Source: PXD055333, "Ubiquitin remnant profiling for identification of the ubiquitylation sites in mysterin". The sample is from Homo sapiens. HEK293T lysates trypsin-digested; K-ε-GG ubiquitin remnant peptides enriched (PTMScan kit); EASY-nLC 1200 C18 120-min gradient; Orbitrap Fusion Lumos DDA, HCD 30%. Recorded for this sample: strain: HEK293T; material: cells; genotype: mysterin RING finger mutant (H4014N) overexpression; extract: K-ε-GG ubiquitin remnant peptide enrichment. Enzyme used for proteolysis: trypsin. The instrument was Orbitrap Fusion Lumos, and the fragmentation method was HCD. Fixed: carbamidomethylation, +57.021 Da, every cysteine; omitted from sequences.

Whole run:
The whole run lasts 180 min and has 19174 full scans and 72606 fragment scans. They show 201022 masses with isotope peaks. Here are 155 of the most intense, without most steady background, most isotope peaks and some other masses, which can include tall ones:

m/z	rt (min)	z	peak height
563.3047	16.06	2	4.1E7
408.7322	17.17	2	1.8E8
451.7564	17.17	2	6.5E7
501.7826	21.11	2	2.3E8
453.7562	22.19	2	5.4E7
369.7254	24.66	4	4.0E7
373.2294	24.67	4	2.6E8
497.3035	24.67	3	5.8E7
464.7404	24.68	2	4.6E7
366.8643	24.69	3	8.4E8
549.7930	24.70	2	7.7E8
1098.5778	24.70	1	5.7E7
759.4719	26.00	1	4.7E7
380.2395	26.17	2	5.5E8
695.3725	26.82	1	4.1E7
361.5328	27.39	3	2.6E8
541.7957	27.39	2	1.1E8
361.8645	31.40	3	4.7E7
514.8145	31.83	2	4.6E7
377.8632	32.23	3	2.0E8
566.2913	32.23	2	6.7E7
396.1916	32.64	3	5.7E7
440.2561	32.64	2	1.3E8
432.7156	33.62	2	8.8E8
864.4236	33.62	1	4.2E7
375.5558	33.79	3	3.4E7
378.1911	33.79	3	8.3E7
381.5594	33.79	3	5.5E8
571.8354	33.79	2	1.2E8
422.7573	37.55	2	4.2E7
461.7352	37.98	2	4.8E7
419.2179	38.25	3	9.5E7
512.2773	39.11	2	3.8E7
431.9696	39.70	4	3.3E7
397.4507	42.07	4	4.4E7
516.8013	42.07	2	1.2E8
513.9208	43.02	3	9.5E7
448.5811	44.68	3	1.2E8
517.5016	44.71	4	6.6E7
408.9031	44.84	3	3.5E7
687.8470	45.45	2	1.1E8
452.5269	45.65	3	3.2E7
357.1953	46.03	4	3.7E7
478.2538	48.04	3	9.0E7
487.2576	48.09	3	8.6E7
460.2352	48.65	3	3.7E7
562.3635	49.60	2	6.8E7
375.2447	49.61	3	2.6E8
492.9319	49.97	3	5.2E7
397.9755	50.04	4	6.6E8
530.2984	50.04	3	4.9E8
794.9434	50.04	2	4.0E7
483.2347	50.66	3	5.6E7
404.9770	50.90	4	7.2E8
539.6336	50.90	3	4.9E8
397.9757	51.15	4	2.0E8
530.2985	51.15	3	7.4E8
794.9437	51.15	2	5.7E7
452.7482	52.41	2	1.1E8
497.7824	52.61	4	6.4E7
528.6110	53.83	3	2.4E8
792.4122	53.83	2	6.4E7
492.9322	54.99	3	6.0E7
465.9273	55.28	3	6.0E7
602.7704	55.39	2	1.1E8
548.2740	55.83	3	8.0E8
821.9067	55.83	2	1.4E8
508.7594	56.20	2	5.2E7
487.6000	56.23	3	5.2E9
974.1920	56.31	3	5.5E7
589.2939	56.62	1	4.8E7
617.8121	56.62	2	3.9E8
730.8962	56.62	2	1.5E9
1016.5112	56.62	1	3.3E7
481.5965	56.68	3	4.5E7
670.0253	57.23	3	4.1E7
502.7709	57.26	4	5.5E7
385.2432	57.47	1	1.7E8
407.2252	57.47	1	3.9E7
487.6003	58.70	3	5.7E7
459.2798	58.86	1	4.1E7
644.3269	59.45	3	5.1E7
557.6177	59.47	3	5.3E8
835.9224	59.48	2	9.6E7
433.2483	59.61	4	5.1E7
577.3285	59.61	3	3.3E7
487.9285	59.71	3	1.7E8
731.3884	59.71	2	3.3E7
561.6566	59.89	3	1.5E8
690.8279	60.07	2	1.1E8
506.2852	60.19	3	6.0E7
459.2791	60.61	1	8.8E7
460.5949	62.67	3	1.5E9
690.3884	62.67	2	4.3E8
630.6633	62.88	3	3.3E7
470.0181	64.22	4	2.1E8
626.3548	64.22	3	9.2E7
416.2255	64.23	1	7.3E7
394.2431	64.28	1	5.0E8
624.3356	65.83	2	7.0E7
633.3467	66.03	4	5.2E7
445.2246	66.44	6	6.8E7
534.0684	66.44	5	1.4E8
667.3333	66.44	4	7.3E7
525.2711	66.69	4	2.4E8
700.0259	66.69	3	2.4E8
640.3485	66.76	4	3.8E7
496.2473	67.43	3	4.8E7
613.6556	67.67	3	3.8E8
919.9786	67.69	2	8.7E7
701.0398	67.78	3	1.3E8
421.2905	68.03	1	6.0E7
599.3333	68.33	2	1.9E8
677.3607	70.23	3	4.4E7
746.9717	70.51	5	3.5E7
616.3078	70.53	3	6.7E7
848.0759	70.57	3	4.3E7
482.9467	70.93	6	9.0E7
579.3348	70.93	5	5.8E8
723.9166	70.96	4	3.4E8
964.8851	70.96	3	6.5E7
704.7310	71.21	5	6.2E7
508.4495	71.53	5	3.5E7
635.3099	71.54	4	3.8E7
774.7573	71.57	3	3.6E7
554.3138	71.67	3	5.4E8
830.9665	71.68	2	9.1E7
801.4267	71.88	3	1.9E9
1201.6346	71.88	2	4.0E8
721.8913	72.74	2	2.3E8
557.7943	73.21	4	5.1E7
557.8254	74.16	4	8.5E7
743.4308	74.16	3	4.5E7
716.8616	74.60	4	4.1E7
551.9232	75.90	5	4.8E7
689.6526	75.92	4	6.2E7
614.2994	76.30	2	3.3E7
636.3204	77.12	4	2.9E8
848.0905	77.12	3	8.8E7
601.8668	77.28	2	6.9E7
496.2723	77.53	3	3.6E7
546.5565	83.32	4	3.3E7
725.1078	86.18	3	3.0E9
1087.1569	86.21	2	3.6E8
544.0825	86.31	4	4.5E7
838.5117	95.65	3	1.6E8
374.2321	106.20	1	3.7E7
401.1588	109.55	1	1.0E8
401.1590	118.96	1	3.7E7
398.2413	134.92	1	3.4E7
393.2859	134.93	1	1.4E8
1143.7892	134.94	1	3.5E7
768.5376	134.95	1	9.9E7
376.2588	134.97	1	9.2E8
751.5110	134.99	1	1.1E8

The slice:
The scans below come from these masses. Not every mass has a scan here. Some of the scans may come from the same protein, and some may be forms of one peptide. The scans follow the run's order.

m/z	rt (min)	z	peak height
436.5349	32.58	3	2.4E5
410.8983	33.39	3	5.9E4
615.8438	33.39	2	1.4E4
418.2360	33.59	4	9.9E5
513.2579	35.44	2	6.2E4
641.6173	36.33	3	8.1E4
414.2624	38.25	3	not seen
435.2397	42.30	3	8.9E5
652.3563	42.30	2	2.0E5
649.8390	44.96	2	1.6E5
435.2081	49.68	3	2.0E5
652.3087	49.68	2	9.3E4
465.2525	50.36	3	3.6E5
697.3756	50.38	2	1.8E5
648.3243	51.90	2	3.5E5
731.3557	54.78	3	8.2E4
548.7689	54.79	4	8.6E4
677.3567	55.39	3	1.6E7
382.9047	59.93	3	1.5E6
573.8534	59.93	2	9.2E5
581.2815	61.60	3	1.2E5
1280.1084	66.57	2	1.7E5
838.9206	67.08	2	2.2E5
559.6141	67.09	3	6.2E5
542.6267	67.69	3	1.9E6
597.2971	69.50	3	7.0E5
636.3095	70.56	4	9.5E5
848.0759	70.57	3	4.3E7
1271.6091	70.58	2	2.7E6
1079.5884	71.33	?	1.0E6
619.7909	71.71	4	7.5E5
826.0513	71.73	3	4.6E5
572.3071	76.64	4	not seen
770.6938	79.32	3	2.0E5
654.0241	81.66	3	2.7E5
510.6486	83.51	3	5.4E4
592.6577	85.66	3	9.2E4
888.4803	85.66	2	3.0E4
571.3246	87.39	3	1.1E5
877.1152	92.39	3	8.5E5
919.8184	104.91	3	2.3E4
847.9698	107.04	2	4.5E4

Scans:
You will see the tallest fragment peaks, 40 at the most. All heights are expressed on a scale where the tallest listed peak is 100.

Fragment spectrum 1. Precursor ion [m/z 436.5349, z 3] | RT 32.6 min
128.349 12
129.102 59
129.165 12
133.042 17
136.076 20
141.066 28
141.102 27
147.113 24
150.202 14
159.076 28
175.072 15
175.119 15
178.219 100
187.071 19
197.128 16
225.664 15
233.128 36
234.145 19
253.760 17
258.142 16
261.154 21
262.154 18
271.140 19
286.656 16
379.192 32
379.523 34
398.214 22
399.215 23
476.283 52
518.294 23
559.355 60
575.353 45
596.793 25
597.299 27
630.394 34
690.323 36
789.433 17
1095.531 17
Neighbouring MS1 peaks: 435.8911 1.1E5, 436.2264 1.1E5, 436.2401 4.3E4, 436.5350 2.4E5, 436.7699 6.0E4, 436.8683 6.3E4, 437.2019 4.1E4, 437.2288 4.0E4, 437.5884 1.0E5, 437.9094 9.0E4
Proposed sequence: GEGDCDVVK(gg)SK [99%]
Labelled peaks: 129.102 y1-H2O, 133.042 Imm-C(cam), 147.113 y1, 159.076 a2, 187.071 b2, 234.145 y2, 476.283 y3, 575.353 y4

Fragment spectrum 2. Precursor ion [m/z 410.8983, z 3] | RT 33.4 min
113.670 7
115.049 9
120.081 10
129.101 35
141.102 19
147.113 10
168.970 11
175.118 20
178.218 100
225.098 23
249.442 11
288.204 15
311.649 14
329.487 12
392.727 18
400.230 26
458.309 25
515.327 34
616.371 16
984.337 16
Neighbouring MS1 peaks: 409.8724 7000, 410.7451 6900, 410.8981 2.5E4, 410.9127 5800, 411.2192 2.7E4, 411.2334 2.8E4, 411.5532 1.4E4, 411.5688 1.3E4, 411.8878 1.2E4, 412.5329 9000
Proposed sequence: KDK(gg)ETGGILR [90%]; alternatively K(gg)DKETGGILR [5%]
Localization is not certain.
Labelled peaks, assuming the first: 175.118 y1, 288.204 y2, 458.309 y4, 515.327 y5, 616.371 y6

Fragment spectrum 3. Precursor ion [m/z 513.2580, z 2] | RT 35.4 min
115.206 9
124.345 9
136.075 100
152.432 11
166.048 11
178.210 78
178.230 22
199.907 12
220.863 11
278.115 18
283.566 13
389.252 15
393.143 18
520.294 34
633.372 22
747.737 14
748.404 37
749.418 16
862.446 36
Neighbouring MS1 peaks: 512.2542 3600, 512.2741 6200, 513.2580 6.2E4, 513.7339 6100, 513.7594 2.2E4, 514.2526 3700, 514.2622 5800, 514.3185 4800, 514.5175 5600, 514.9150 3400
Proposed sequence: YNDLMKK(gg) [50%]; alternatively YNDLMK(gg)K [50%]
Localization is not certain.
Labelled peaks, assuming the first: 136.075 Imm-Y, 278.115 b2, 389.252 y2, 393.143 b3, 520.294 y3, 633.372 y4, 748.404 y5, 862.446 y6

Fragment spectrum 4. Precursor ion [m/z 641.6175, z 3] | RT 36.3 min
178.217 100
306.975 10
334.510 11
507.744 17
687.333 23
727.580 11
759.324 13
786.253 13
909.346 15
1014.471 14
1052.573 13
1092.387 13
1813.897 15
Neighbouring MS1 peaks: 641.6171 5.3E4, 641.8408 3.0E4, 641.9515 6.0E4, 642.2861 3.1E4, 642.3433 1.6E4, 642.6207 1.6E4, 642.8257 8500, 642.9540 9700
Proposed sequence: YK(gg)DDADSPTEDGDKPR [60%]
Labelled peaks: 507.744 y9 2+, 687.333 y6, 909.346 b7, 1014.471 y9

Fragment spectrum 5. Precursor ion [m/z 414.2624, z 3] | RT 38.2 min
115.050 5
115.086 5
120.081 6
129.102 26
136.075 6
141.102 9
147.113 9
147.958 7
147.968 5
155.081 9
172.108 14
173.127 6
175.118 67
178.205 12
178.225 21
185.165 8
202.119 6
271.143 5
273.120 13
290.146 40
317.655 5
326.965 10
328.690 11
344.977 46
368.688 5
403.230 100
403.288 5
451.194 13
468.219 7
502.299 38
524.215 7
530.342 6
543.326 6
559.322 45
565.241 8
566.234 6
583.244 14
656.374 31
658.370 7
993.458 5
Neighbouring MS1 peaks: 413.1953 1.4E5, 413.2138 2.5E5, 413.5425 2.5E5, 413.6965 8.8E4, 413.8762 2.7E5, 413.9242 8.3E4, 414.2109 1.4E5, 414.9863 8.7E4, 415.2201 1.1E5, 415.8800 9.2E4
Proposed sequence: KQLK(gg)LLLDR [25%]
Labelled peaks: 120.081 b2-H2O 2+, 175.118 y1, 202.119 y3 2+, 273.120 y2-NH3, 290.146 y2, 403.230 y3

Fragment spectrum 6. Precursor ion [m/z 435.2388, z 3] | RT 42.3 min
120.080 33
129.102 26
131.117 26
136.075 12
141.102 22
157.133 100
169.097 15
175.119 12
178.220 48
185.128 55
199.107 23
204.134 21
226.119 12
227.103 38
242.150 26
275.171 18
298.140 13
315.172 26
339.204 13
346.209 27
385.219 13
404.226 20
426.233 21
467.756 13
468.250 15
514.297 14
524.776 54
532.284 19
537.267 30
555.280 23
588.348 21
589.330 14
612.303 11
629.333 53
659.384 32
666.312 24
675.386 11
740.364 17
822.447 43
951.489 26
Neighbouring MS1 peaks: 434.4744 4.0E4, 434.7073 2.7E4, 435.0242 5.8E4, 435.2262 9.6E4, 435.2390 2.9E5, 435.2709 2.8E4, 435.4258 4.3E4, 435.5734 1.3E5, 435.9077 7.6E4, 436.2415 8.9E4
Proposed sequence: ALAPEYAK(gg)AAGK [99%]
Labelled peaks: 129.102 y1-H2O, 136.075 Imm-Y, 157.133 a2, 185.128 b2, 204.134 y2, 275.171 y3, 298.140 internal APE, 346.209 y4, 385.219 internal AK(gg)A, 524.776 y9 2+, 588.348 y5, 659.384 y6, 822.447 y7, 951.489 y8

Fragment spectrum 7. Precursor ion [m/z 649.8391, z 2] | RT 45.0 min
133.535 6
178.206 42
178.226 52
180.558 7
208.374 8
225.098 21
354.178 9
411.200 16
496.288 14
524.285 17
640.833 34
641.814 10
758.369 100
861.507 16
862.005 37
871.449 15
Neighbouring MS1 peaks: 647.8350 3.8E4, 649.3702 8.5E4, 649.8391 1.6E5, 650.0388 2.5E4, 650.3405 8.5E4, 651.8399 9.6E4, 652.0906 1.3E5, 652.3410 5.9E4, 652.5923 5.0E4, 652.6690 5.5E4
Proposed sequence: QGK(gg)IPDEELR [60%]
Labelled peaks: 411.200 b3-NH3, 524.285 b4-NH3, 640.833 parent-H2O 2+, 758.369 y6, 871.449 y7

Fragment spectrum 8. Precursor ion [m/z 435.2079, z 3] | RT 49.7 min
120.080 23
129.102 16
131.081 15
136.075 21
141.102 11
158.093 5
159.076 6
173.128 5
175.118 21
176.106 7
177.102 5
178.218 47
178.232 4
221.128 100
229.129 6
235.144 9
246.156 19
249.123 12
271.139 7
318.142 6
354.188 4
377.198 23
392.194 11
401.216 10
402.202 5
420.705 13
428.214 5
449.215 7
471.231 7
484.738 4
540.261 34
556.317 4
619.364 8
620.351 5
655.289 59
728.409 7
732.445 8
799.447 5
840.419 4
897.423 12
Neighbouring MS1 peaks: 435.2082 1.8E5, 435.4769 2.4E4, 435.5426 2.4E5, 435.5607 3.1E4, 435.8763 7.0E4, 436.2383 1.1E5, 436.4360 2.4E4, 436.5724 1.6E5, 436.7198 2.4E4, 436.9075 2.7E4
Proposed sequence: TFSAK(gg)DYMAR [99%]
Labelled peaks: 120.080 Imm-F, 131.081 internal SA-CO, 136.075 Imm-Y, 158.093 y1-NH3, 159.076 internal SA, 175.118 y1, 221.128 a2, 229.129 y2-NH3, 246.156 y2, 249.123 b2, 318.142 b3-H2O, 377.198 y3, 401.216 internal SAK(gg), 449.215 y6 2+, 484.738 y7 2+, 540.261 y4, 655.289 y5, 897.423 y6

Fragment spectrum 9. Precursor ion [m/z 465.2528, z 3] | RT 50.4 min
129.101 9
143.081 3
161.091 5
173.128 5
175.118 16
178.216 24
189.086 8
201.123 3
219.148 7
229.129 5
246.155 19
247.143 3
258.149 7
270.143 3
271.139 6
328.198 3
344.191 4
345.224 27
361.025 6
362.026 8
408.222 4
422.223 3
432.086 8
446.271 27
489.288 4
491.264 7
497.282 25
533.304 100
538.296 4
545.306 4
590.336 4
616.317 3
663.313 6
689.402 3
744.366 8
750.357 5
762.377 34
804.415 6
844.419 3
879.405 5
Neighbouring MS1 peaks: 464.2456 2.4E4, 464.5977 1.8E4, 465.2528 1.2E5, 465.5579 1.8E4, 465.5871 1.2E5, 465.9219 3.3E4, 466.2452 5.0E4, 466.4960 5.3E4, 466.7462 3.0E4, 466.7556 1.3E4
Proposed sequence: TK(gg)FVDGVSTVAR [99%]
Labelled peaks: 161.091 internal ST-CO, 173.128 internal TV-CO, 175.118 y1, 189.086 internal ST, 201.123 internal TV, 219.148 internal FV-CO, 229.129 y2-NH3, 246.155 y2, 247.143 internal FV, 258.149 y5-H2O 2+, 328.198 y3-NH3, 344.191 b2, 345.224 y3, 422.223 b7-H2O 2+, 446.271 y4, 491.264 b3, 533.304 y5, 590.336 b4, 689.402 y7, 744.366 b6-H2O, 762.377 b6, 804.415 y8, 844.419 b7-NH3

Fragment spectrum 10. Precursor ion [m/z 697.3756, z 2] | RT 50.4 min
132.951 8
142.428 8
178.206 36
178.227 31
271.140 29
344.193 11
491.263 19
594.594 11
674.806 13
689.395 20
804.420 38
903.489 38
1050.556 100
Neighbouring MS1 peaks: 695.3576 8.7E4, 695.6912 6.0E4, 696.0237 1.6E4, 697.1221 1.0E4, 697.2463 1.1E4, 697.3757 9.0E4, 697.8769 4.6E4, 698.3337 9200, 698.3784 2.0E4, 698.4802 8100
The same neutral mass as scan 9, in a different charge state and at about the same time. The peaks in common include that scan's b2, b3, y7 and y8.
Proposed sequence: TK(gg)FVDGVSTVAR [90%]
Labelled peaks: 344.193 b2, 491.263 b3, 689.395 y7, 804.420 y8, 903.489 y9, 1050.556 y10

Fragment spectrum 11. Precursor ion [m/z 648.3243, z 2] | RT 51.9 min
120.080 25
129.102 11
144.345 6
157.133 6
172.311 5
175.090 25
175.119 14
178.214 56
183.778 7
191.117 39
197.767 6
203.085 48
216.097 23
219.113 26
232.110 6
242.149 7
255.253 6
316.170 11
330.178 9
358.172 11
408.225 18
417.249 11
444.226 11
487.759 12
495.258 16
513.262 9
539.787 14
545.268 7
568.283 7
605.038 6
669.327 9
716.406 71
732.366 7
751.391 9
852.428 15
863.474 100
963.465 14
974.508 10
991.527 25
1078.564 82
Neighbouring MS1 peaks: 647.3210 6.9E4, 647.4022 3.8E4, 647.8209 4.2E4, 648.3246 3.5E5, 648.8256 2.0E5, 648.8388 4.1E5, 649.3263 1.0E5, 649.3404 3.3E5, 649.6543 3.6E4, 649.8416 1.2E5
Proposed sequence: MAIQTQQSK(gg)F [99%]
Labelled peaks: 120.080 Imm-F, 175.090 a2, 203.085 b2, 316.170 b3, 358.172 internal QTQ, 408.225 y2, 444.226 b4, 495.258 y3, 545.268 b5, 852.428 y6, 963.465 y7-NH3

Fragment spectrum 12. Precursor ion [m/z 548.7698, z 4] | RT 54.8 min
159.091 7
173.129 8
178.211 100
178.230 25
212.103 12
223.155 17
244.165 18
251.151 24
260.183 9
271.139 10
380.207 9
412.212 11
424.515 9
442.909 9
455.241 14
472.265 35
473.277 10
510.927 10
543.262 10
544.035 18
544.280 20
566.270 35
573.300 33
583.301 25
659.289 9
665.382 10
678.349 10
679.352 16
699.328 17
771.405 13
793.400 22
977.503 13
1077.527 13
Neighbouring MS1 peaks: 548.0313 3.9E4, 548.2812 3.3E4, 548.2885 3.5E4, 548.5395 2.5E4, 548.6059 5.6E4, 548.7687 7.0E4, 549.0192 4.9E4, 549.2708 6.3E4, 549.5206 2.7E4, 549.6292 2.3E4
Proposed sequence: HLFGQPNSAYDFK(gg)TNNPK [90%]
Labelled peaks: 223.155 a2, 244.165 y2, 251.151 b2, 380.207 b3-H2O, 455.241 b4, 566.270 b5-NH3, 573.300 y5, 583.301 b5, 1077.527 y8

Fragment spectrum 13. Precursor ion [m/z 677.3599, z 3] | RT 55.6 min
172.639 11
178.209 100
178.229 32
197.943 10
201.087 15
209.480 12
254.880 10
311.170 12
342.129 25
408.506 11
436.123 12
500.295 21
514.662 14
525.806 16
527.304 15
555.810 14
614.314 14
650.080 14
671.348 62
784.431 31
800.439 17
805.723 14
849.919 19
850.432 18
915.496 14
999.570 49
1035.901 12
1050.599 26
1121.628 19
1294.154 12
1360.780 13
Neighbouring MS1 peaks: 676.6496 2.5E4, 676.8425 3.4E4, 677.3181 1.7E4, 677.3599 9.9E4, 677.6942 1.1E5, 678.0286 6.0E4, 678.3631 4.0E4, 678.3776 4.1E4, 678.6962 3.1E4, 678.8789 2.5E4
Proposed sequence: EALTK(gg)QGYQLIGSHSGVK [90%]
Labelled peaks: 201.087 b2, 671.348 y7, 784.431 y8, 915.496 y16 2+

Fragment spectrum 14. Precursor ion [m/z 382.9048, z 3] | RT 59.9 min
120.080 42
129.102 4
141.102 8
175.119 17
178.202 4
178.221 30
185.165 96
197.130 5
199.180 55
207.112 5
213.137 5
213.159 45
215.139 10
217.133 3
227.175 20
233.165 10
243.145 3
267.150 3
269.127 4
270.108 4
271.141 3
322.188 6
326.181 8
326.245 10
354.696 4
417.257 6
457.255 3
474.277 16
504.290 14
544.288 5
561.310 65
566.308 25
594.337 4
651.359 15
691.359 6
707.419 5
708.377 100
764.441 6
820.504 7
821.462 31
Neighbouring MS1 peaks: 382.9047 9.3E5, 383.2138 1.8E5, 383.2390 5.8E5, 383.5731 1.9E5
Proposed sequence: LVLLFSGK(gg)R [99%]
Labelled peaks: 120.080 Imm-F, 175.119 y1, 185.165 a2, 199.180 internal LL-CO, 213.159 b2, 227.175 internal LL, 326.245 b3, 354.696 y5 2+, 417.257 y2, 457.255 y3-NH3, 474.277 y3, 544.288 y4-NH3, 561.310 y4, 708.377 y5, 821.462 y6

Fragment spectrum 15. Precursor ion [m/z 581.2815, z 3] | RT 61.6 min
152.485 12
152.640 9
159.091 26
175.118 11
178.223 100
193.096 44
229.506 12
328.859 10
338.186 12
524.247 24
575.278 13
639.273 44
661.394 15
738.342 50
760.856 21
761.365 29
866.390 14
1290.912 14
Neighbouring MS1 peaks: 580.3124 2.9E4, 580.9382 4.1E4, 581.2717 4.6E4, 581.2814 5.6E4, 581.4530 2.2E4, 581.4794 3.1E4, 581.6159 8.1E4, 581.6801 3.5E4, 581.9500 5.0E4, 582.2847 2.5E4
Proposed sequence: SK(gg)FVNWQVDGEYR [99%]
Labelled peaks: 159.091 Imm-W, 175.118 y1, 338.186 y2, 524.247 y4, 575.278 parent-H2O 3+, 639.273 y5, 738.342 y6, 866.390 y7

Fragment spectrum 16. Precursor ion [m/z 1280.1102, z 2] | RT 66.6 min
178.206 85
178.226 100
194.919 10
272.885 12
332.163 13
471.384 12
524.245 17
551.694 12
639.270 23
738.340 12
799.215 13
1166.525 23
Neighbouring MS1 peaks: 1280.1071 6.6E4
Proposed sequence: M(ox)AIQTQQSK(gg)FVNWQVDGEYR selected as M+1 [90%]
Labelled peaks: 332.163 b3, 524.245 y4, 639.270 y5, 738.340 y6, 1166.525 y9

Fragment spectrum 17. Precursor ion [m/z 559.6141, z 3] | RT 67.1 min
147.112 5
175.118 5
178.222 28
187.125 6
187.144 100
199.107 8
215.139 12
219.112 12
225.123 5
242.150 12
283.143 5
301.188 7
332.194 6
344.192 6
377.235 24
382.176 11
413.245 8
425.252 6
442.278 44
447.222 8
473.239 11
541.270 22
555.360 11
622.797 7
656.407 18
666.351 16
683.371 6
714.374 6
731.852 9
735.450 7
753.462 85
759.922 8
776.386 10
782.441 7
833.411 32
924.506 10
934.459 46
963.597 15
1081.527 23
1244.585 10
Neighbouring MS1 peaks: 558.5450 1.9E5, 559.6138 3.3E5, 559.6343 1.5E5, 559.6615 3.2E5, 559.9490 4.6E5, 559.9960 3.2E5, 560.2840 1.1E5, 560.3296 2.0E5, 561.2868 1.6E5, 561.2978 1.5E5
Proposed sequence: TIFAYFTGSK(gg)DAGGK [99%]
Labelled peaks: 147.112 y1, 187.144 a2, 215.139 b2, 219.112 internal FA, 332.194 y4, 344.192 b3-H2O, 382.176 internal FAY, 447.222 y5, 541.270 y10 2+, 622.797 y11 2+, 731.852 y13 2+, 776.386 y7, 833.411 y8, 934.459 y9, 1081.527 y10, 1244.585 y11

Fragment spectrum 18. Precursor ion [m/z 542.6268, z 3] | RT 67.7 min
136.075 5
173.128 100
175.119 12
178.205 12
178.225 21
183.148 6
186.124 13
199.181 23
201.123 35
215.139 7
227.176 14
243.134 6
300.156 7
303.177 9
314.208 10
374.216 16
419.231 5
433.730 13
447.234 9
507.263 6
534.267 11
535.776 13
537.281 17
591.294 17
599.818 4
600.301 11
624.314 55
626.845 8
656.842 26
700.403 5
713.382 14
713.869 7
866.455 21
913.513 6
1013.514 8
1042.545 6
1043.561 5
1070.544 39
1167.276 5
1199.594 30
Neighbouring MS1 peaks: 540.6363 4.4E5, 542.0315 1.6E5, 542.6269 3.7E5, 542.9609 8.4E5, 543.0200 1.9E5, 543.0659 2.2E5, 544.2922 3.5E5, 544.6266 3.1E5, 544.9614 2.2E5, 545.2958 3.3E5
Proposed sequence: SIILEGFK(gg)SYAQR [99%]
Labelled peaks: 136.075 Imm-Y, 173.128 a2, 175.119 y1, 199.181 internal II-CO, 201.123 b2, 215.139 internal LE-CO, 227.176 internal II, 243.134 internal LE, 300.156 internal LEG, 303.177 y2, 314.208 b3, 374.216 y3, 433.730 y6 2+, 447.234 internal GFK(gg), 507.263 y7 2+, 534.267 internal GFK(gg)S, 535.776 y8 2+, 537.281 y4, 591.294 y9-H2O 2+, 600.301 y9 2+, 624.314 y5, 626.845 b10 2+, 656.842 y10 2+, 713.382 y11 2+, 866.455 y6, 1013.514 y7, 1070.544 y8, 1199.594 y9

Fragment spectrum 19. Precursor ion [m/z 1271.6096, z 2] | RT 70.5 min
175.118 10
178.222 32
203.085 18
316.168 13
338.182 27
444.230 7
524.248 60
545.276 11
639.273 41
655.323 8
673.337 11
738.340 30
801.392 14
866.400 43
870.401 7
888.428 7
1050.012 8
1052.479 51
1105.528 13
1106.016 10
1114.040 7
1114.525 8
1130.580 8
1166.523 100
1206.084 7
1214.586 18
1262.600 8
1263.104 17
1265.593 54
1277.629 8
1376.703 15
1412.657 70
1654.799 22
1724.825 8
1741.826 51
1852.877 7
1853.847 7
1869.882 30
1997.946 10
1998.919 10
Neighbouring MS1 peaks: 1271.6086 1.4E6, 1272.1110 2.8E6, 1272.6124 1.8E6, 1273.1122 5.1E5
Compared with scan 15, the neutral mass is about 800.38 Da heavier. Shared peaks include that scan's y1, y2, y4, y5, y6 and y7.
Proposed sequence: MAIQTQQSK(gg)FVNWQVDGEYR [99%]
Labelled peaks: 175.118 y1, 203.085 b2, 316.168 b3, 338.182 y2, 444.230 b4, 524.248 y4, 545.276 b5, 639.273 y5, 655.323 b6-H2O, 673.337 b6, 738.340 y6, 801.392 b7, 866.400 y7, 888.428 b8, 1050.012 y16 2+, 1052.479 y8, 1105.528 y17-NH3 2+, 1114.040 y17 2+, 1166.523 y9, 1206.084 y19 2+, 1262.600 parent-H2O 2+, 1263.104 parent-NH3 2+, 1265.593 y10, 1277.629 b10, 1376.703 b11, 1412.657 y11, 1654.799 y12, 1741.826 y13, 1852.877 y14-NH3, 1869.882 y14, 1997.946 y15

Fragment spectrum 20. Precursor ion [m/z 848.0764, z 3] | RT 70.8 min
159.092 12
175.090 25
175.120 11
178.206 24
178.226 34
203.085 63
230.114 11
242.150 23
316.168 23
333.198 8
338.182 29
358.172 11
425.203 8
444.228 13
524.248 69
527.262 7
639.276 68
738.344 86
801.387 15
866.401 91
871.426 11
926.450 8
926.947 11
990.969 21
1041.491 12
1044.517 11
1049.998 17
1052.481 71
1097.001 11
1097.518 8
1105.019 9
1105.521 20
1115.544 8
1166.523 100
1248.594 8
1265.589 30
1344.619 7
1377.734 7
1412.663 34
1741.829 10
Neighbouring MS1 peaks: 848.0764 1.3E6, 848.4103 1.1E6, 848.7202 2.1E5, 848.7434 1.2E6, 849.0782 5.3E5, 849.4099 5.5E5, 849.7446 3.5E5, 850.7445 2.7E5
The same neutral mass as scan 19, in a different charge state and at about the same time. Recurring here: scan 19's y6, y7, y8, y9, y10, y11, y13 and y16 2+.
Proposed sequence: MAIQTQQSK(gg)FVNWQVDGEYR [99%]
Labelled peaks: 159.092 Imm-W, 175.090 a2, 175.120 y1, 203.085 b2, 230.114 internal QT, 242.150 internal IQ, 316.168 b3, 338.182 y2, 358.172 internal QTQ, 444.228 b4, 524.248 y4, 527.262 b5-H2O, 639.276 y5, 738.344 y6, 801.387 b7, 866.401 y7, 871.426 y13 2+, 926.450 y14-H2O 2+, 926.947 y14-NH3 2+, 990.969 y15-NH3 2+, 1041.491 y16-NH3 2+, 1049.998 y16 2+, 1052.481 y8, 1105.019 y17-H2O 2+, 1105.521 y17-NH3 2+, 1166.523 y9, 1265.589 y10, 1412.663 y11, 1741.829 y13

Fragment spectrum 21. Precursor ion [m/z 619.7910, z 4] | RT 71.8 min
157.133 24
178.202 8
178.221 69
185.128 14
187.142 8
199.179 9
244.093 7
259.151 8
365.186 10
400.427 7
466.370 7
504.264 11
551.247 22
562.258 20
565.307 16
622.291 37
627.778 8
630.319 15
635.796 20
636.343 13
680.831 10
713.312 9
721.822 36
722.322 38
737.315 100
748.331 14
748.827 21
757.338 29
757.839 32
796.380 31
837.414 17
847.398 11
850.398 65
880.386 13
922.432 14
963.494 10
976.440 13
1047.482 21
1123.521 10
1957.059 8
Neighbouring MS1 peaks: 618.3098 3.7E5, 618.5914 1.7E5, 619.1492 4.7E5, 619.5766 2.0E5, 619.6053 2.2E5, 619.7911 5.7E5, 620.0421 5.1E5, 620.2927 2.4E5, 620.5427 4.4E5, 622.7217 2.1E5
Proposed sequence: HGK(gg)ELGGESNFGDALLDAGESMK [90%]
Labelled peaks: 157.133 internal AL-CO, 185.128 internal AL, 244.093 internal GGE, 365.186 y3, 551.247 y5, 562.258 b10 2+, 622.291 y6, 635.796 b11 2+, 713.312 b13-NH3 2+, 721.822 b13 2+, 722.322 b13 2+ M+1, 737.315 y7, 748.331 b14-H2O 2+, 748.827 b14-NH3 2+, 757.338 b14 2+, 757.839 b14 2+ M+1, 850.398 y8, 922.432 b8, 963.494 y9, 1047.482 b20-H2O 2+, 1123.521 b10

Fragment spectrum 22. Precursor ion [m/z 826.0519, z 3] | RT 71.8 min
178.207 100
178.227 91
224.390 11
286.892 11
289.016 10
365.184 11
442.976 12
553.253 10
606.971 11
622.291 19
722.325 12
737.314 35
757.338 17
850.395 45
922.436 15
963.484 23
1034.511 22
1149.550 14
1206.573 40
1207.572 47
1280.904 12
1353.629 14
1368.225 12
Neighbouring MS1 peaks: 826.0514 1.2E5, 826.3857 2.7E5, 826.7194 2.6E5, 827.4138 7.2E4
The same neutral mass as scan 21, at another charge and at about the same time. Shared peaks include that scan's b8, b14 2+, y3, y6, y7, y8 and y9.
Proposed sequence: HGK(gg)ELGGESNFGDALLDAGESMK [90%]
Labelled peaks: 365.184 y3, 553.253 b10-H2O 2+, 622.291 y6, 737.314 y7, 757.338 b14 2+, 850.395 y8, 922.436 b8, 963.484 y9, 1034.511 y10, 1149.550 y11, 1206.573 y12, 1207.572 y12 M+1, 1353.629 y13

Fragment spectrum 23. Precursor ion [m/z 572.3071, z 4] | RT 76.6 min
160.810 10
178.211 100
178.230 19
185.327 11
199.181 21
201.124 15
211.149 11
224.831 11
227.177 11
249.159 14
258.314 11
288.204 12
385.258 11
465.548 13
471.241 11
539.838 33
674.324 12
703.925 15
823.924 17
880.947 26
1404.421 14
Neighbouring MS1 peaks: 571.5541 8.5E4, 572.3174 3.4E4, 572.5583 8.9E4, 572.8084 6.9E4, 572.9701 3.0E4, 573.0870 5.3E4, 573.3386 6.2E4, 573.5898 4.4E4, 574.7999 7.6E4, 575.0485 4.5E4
Proposed sequence: LIIWDSYTTNK(gg)MHAIPLR [60%]
Labelled peaks: 199.181 a2, 227.177 b2, 288.204 y2, 385.258 y3, 880.947 y14 2+

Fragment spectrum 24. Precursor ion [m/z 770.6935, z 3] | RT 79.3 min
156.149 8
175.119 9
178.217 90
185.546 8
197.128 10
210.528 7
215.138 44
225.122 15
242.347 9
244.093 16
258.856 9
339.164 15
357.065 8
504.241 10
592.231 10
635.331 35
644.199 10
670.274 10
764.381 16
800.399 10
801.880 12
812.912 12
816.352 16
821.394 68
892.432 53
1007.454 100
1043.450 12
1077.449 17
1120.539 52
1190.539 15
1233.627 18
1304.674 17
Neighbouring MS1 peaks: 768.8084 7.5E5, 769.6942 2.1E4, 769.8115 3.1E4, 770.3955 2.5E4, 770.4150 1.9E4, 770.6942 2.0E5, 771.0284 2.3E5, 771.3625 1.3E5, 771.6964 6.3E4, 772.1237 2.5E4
Proposed sequence: ELGGESNFGDALLDAGESMK(gg)R [90%]
Labelled peaks: 175.119 y1, 215.138 a2, 225.122 b2-H2O, 244.093 internal GGE, 339.164 b4-H2O, 504.241 y8 2+, 635.331 y4, 670.274 b7-NH3, 764.381 y5, 816.352 b8-H2O, 821.394 y6, 892.432 y7, 1007.454 y8, 1077.449 b11, 1120.539 y9, 1190.539 b12, 1233.627 y10, 1304.674 y11

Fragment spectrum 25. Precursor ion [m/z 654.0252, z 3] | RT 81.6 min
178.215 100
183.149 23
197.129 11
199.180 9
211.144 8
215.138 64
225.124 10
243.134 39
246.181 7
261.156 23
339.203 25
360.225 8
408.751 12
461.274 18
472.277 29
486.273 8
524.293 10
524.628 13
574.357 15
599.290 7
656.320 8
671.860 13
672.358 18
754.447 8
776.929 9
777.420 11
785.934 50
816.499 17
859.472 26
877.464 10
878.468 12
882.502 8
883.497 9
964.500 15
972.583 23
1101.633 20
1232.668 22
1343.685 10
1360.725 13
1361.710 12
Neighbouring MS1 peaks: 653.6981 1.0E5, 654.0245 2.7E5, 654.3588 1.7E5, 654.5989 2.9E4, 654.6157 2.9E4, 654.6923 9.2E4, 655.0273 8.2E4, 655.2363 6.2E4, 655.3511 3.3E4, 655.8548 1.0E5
Proposed sequence: ELFPIQMEGVK(gg)LTVNK [99%]
Labelled peaks: 183.149 internal PI-CO, 211.144 internal PI, 215.138 a2, 225.124 b2-H2O, 243.134 b2, 261.156 y2, 339.203 internal PIQ, 360.225 y3, 408.751 y6 2+, 461.274 y4, 486.273 internal FPIQ, 524.293 y13 3+, 524.628 y13 3+ M+1, 574.357 y5, 599.290 internal PIQME, 671.860 y11-H2O 2+, 672.358 y11-NH3 2+, 776.929 y13-H2O 2+, 777.420 y13-NH3 2+, 785.934 y13 2+, 816.499 y6, 859.472 y14 2+, 972.583 y8, 1101.633 y9, 1232.668 y10, 1343.685 y11-NH3, 1360.725 y11

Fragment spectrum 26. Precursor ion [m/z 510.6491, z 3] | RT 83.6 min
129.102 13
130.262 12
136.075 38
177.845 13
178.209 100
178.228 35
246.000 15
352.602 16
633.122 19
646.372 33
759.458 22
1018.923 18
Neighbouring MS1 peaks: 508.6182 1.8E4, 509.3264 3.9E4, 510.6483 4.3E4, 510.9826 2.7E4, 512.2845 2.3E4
Proposed sequence: KIPGIYVLSLEIGK [60%]
Labelled peaks: 129.102 y1-H2O, 136.075 Imm-Y, 646.372 y6, 759.458 y7

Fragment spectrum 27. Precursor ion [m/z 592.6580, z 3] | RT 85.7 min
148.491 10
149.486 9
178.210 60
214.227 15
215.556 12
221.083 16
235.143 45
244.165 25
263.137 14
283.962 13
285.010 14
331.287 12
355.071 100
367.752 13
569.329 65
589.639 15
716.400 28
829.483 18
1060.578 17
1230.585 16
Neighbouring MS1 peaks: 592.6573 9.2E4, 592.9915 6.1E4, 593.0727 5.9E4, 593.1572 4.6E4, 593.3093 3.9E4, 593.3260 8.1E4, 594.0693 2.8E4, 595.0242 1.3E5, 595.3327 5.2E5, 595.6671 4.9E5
Proposed sequence: YVEK(gg)LEALFPDLPK [90%]
Labelled peaks: 235.143 a2, 244.165 y2, 263.137 b2, 569.329 y5, 716.400 y6, 829.483 y7, 1060.578 b8

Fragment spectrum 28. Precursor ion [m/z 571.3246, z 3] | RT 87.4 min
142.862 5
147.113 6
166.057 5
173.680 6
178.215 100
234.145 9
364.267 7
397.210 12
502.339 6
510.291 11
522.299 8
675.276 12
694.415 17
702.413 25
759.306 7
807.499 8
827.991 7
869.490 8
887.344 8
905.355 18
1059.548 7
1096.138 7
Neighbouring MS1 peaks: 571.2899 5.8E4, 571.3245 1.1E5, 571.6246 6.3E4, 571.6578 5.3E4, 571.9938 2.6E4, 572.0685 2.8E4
Proposed sequence: QAVQILDELAEK(gg)LK [85%]
Labelled peaks: 147.113 y1, 502.339 y3, 522.299 b5-H2O, 702.413 y5, 1059.548 y8
Probable co-eluting peptide: AHMGMFTELAILYSK, 3+, precursor 571.29. Ions: 234.145 y2, 397.210 y3, 510.291 y4, 675.276 b6, 694.415 y6, 807.499 y7

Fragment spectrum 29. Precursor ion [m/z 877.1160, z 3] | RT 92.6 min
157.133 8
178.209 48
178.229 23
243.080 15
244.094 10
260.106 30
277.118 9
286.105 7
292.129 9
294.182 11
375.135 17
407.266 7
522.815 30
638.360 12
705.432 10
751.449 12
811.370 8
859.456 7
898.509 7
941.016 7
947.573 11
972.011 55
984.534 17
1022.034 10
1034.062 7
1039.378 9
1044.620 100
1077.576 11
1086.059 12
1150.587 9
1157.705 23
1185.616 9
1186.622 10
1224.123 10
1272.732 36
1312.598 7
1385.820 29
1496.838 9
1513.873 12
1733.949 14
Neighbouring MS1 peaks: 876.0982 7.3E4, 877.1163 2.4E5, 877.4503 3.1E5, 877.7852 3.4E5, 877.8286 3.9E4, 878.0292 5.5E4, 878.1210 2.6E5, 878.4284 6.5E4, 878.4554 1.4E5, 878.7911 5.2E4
Proposed sequence: MQDTSVSFGYQLDLPK(gg)ANLLFK [99%]
Labelled peaks: 243.080 b2-NH3, 244.094 internal QD, 260.106 b2, 292.129 internal YQ, 294.182 y2, 375.135 b3, 407.266 y3, 522.815 y8 2+, 638.360 internal PK(gg)ANL, 705.432 y6, 751.449 internal PK(gg)ANLL, 941.016 y15 2+, 947.573 y7, 984.534 y16 2+, 1034.062 y17 2+, 1044.620 y8, 1077.576 y18 2+, 1157.705 y9, 1185.616 y20 2+, 1272.732 y10, 1385.820 y11, 1496.838 y12-NH3, 1513.873 y12, 1733.949 y14

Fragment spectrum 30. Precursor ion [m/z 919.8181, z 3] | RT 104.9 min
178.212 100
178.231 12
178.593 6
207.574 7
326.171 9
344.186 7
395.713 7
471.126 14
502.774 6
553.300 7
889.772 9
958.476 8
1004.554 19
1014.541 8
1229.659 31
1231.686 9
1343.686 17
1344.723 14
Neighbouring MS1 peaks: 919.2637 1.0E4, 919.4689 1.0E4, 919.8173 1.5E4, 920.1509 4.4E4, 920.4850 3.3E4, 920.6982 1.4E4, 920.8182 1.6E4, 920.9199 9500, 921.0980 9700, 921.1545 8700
Proposed sequence: ETLISWLQAQMLNPQPEK(gg)TFIR [60%]
Labelled peaks: 326.171 b3-H2O, 344.186 b3, 502.774 y7 2+, 1004.554 y7, 1014.541 y16 2+, 1229.659 y9, 1343.686 y10

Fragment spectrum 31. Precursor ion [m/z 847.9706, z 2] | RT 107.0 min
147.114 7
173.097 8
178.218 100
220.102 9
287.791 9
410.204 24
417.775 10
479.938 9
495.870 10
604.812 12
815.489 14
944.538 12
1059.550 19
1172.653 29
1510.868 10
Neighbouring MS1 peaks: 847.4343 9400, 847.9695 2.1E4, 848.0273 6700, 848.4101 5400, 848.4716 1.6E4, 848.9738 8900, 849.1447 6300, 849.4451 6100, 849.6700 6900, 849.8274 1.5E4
Proposed sequence: (pyro)-QAVQILDELAEK(gg)LK [85%]
Labelled peaks: 147.114 y1, 410.204 b4, 815.489 y6, 944.538 y7, 1059.550 y8, 1172.653 y9

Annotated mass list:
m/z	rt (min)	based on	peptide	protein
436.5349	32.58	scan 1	GEGDCDVVK(gg)SK	TYW1 (or a close relative)
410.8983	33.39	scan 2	KDK(gg)ETGGILR (site uncertain)	SMC2
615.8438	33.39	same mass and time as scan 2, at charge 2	KDK(gg)ETGGILR (site uncertain)	SMC2
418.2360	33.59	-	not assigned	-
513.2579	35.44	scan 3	YNDLMKK(gg) (site uncertain)	SMC2
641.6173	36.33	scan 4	YK(gg)DDADSPTEDGDKPR (uncertain)	MGRN1, if the peptide is right
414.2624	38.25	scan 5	KQLK(gg)LLLDR (only a guess)	XPOT, if the peptide is right
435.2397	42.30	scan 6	ALAPEYAK(gg)AAGK	P4HB
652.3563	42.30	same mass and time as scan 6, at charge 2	ALAPEYAK(gg)AAGK	P4HB
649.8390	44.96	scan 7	QGK(gg)IPDEELR (uncertain)	SH3GL1 (or a close relative), if the peptide is right
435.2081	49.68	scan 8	TFSAK(gg)DYMAR	TYW1 (or a close relative)
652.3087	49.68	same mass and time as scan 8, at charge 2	TFSAK(gg)DYMAR	TYW1 (or a close relative)
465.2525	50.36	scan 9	TK(gg)FVDGVSTVAR	SMC2
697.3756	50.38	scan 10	TK(gg)FVDGVSTVAR	SMC2
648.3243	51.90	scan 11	MAIQTQQSK(gg)F	TOMM40
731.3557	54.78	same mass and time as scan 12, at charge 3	HLFGQPNSAYDFK(gg)TNNPK	SMC2
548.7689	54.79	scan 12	HLFGQPNSAYDFK(gg)TNNPK	SMC2
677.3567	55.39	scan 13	EALTK(gg)QGYQLIGSHSGVK	TYW1
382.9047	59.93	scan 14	LVLLFSGK(gg)R	PMVK
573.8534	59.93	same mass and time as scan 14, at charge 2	LVLLFSGK(gg)R	PMVK
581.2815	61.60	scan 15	SK(gg)FVNWQVDGEYR	TOMM40
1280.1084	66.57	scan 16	M(ox)AIQTQQSK(gg)FVNWQVDGEYR selected as M+1	TOMM40
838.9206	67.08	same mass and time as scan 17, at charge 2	TIFAYFTGSK(gg)DAGGK	TXNDC17
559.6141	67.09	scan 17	TIFAYFTGSK(gg)DAGGK	TXNDC17
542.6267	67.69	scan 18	SIILEGFK(gg)SYAQR	SMC2
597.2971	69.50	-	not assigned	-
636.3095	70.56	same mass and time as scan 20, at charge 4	MAIQTQQSK(gg)FVNWQVDGEYR	TOMM40
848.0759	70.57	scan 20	MAIQTQQSK(gg)FVNWQVDGEYR	TOMM40
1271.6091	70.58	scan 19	MAIQTQQSK(gg)FVNWQVDGEYR	TOMM40
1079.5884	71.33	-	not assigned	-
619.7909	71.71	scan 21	HGK(gg)ELGGESNFGDALLDAGESMK	SH3GL1
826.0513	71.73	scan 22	HGK(gg)ELGGESNFGDALLDAGESMK	SH3GL1
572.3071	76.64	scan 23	LIIWDSYTTNK(gg)MHAIPLR (uncertain)	GNB4, if the peptide is right
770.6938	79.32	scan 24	ELGGESNFGDALLDAGESMK(gg)R	SH3GL1
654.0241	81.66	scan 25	ELFPIQMEGVK(gg)LTVNK	TOMM40
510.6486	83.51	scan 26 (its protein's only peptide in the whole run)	KIPGIYVLSLEIGK (uncertain)	PPT1, if the peptide is right (rests on one peptide)
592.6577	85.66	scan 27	YVEK(gg)LEALFPDLPK	PRUNE1
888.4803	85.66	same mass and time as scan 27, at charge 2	YVEK(gg)LEALFPDLPK	PRUNE1
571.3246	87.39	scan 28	QAVQILDELAEK(gg)LK	SH3GL1
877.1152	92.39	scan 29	MQDTSVSFGYQLDLPK(gg)ANLLFK	TOMM40
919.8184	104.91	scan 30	ETLISWLQAQMLNPQPEK(gg)TFIR (uncertain)	XPOT, if the peptide is right
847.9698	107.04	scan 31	(pyro)-QAVQILDELAEK(gg)LK	SH3GL1

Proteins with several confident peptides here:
- Scans 1, 8 and 13: 3 peptides of S-adenosyl-L-methionine-dependent tRNA 4-demethylwyosine synthase TYW1 (TYW1, Q9NV66). These scans cover residues 211-221, 362-379 and 690-699 of its 732 residues. 2 of the peptides could also come from a close relative.
- Scans 2, 3, 9, 10, 12 and 18: 5 peptides of Structural maintenance of chromosomes protein 2 (SMC2, O95347). These scans cover residues 5-17, 288-297, 946-963, 998-1004 and 1159-1170 of its 1197 residues.
- Scans 11, 15, 16, 19, 20, 25 and 29: 5 peptides of Mitochondrial import receptor subunit TOM40 homolog (TOMM40, O96008). These scans cover residues 92-107, 176-195 and 294-315 of its 361 residues.
- Scans 21, 22, 24, 28 and 31: 3 peptides of Endophilin-A2 (SH3GL1, Q99961). These scans cover residues 100-123 and 228-241 of its 368 residues. Scan 7 may belong here too.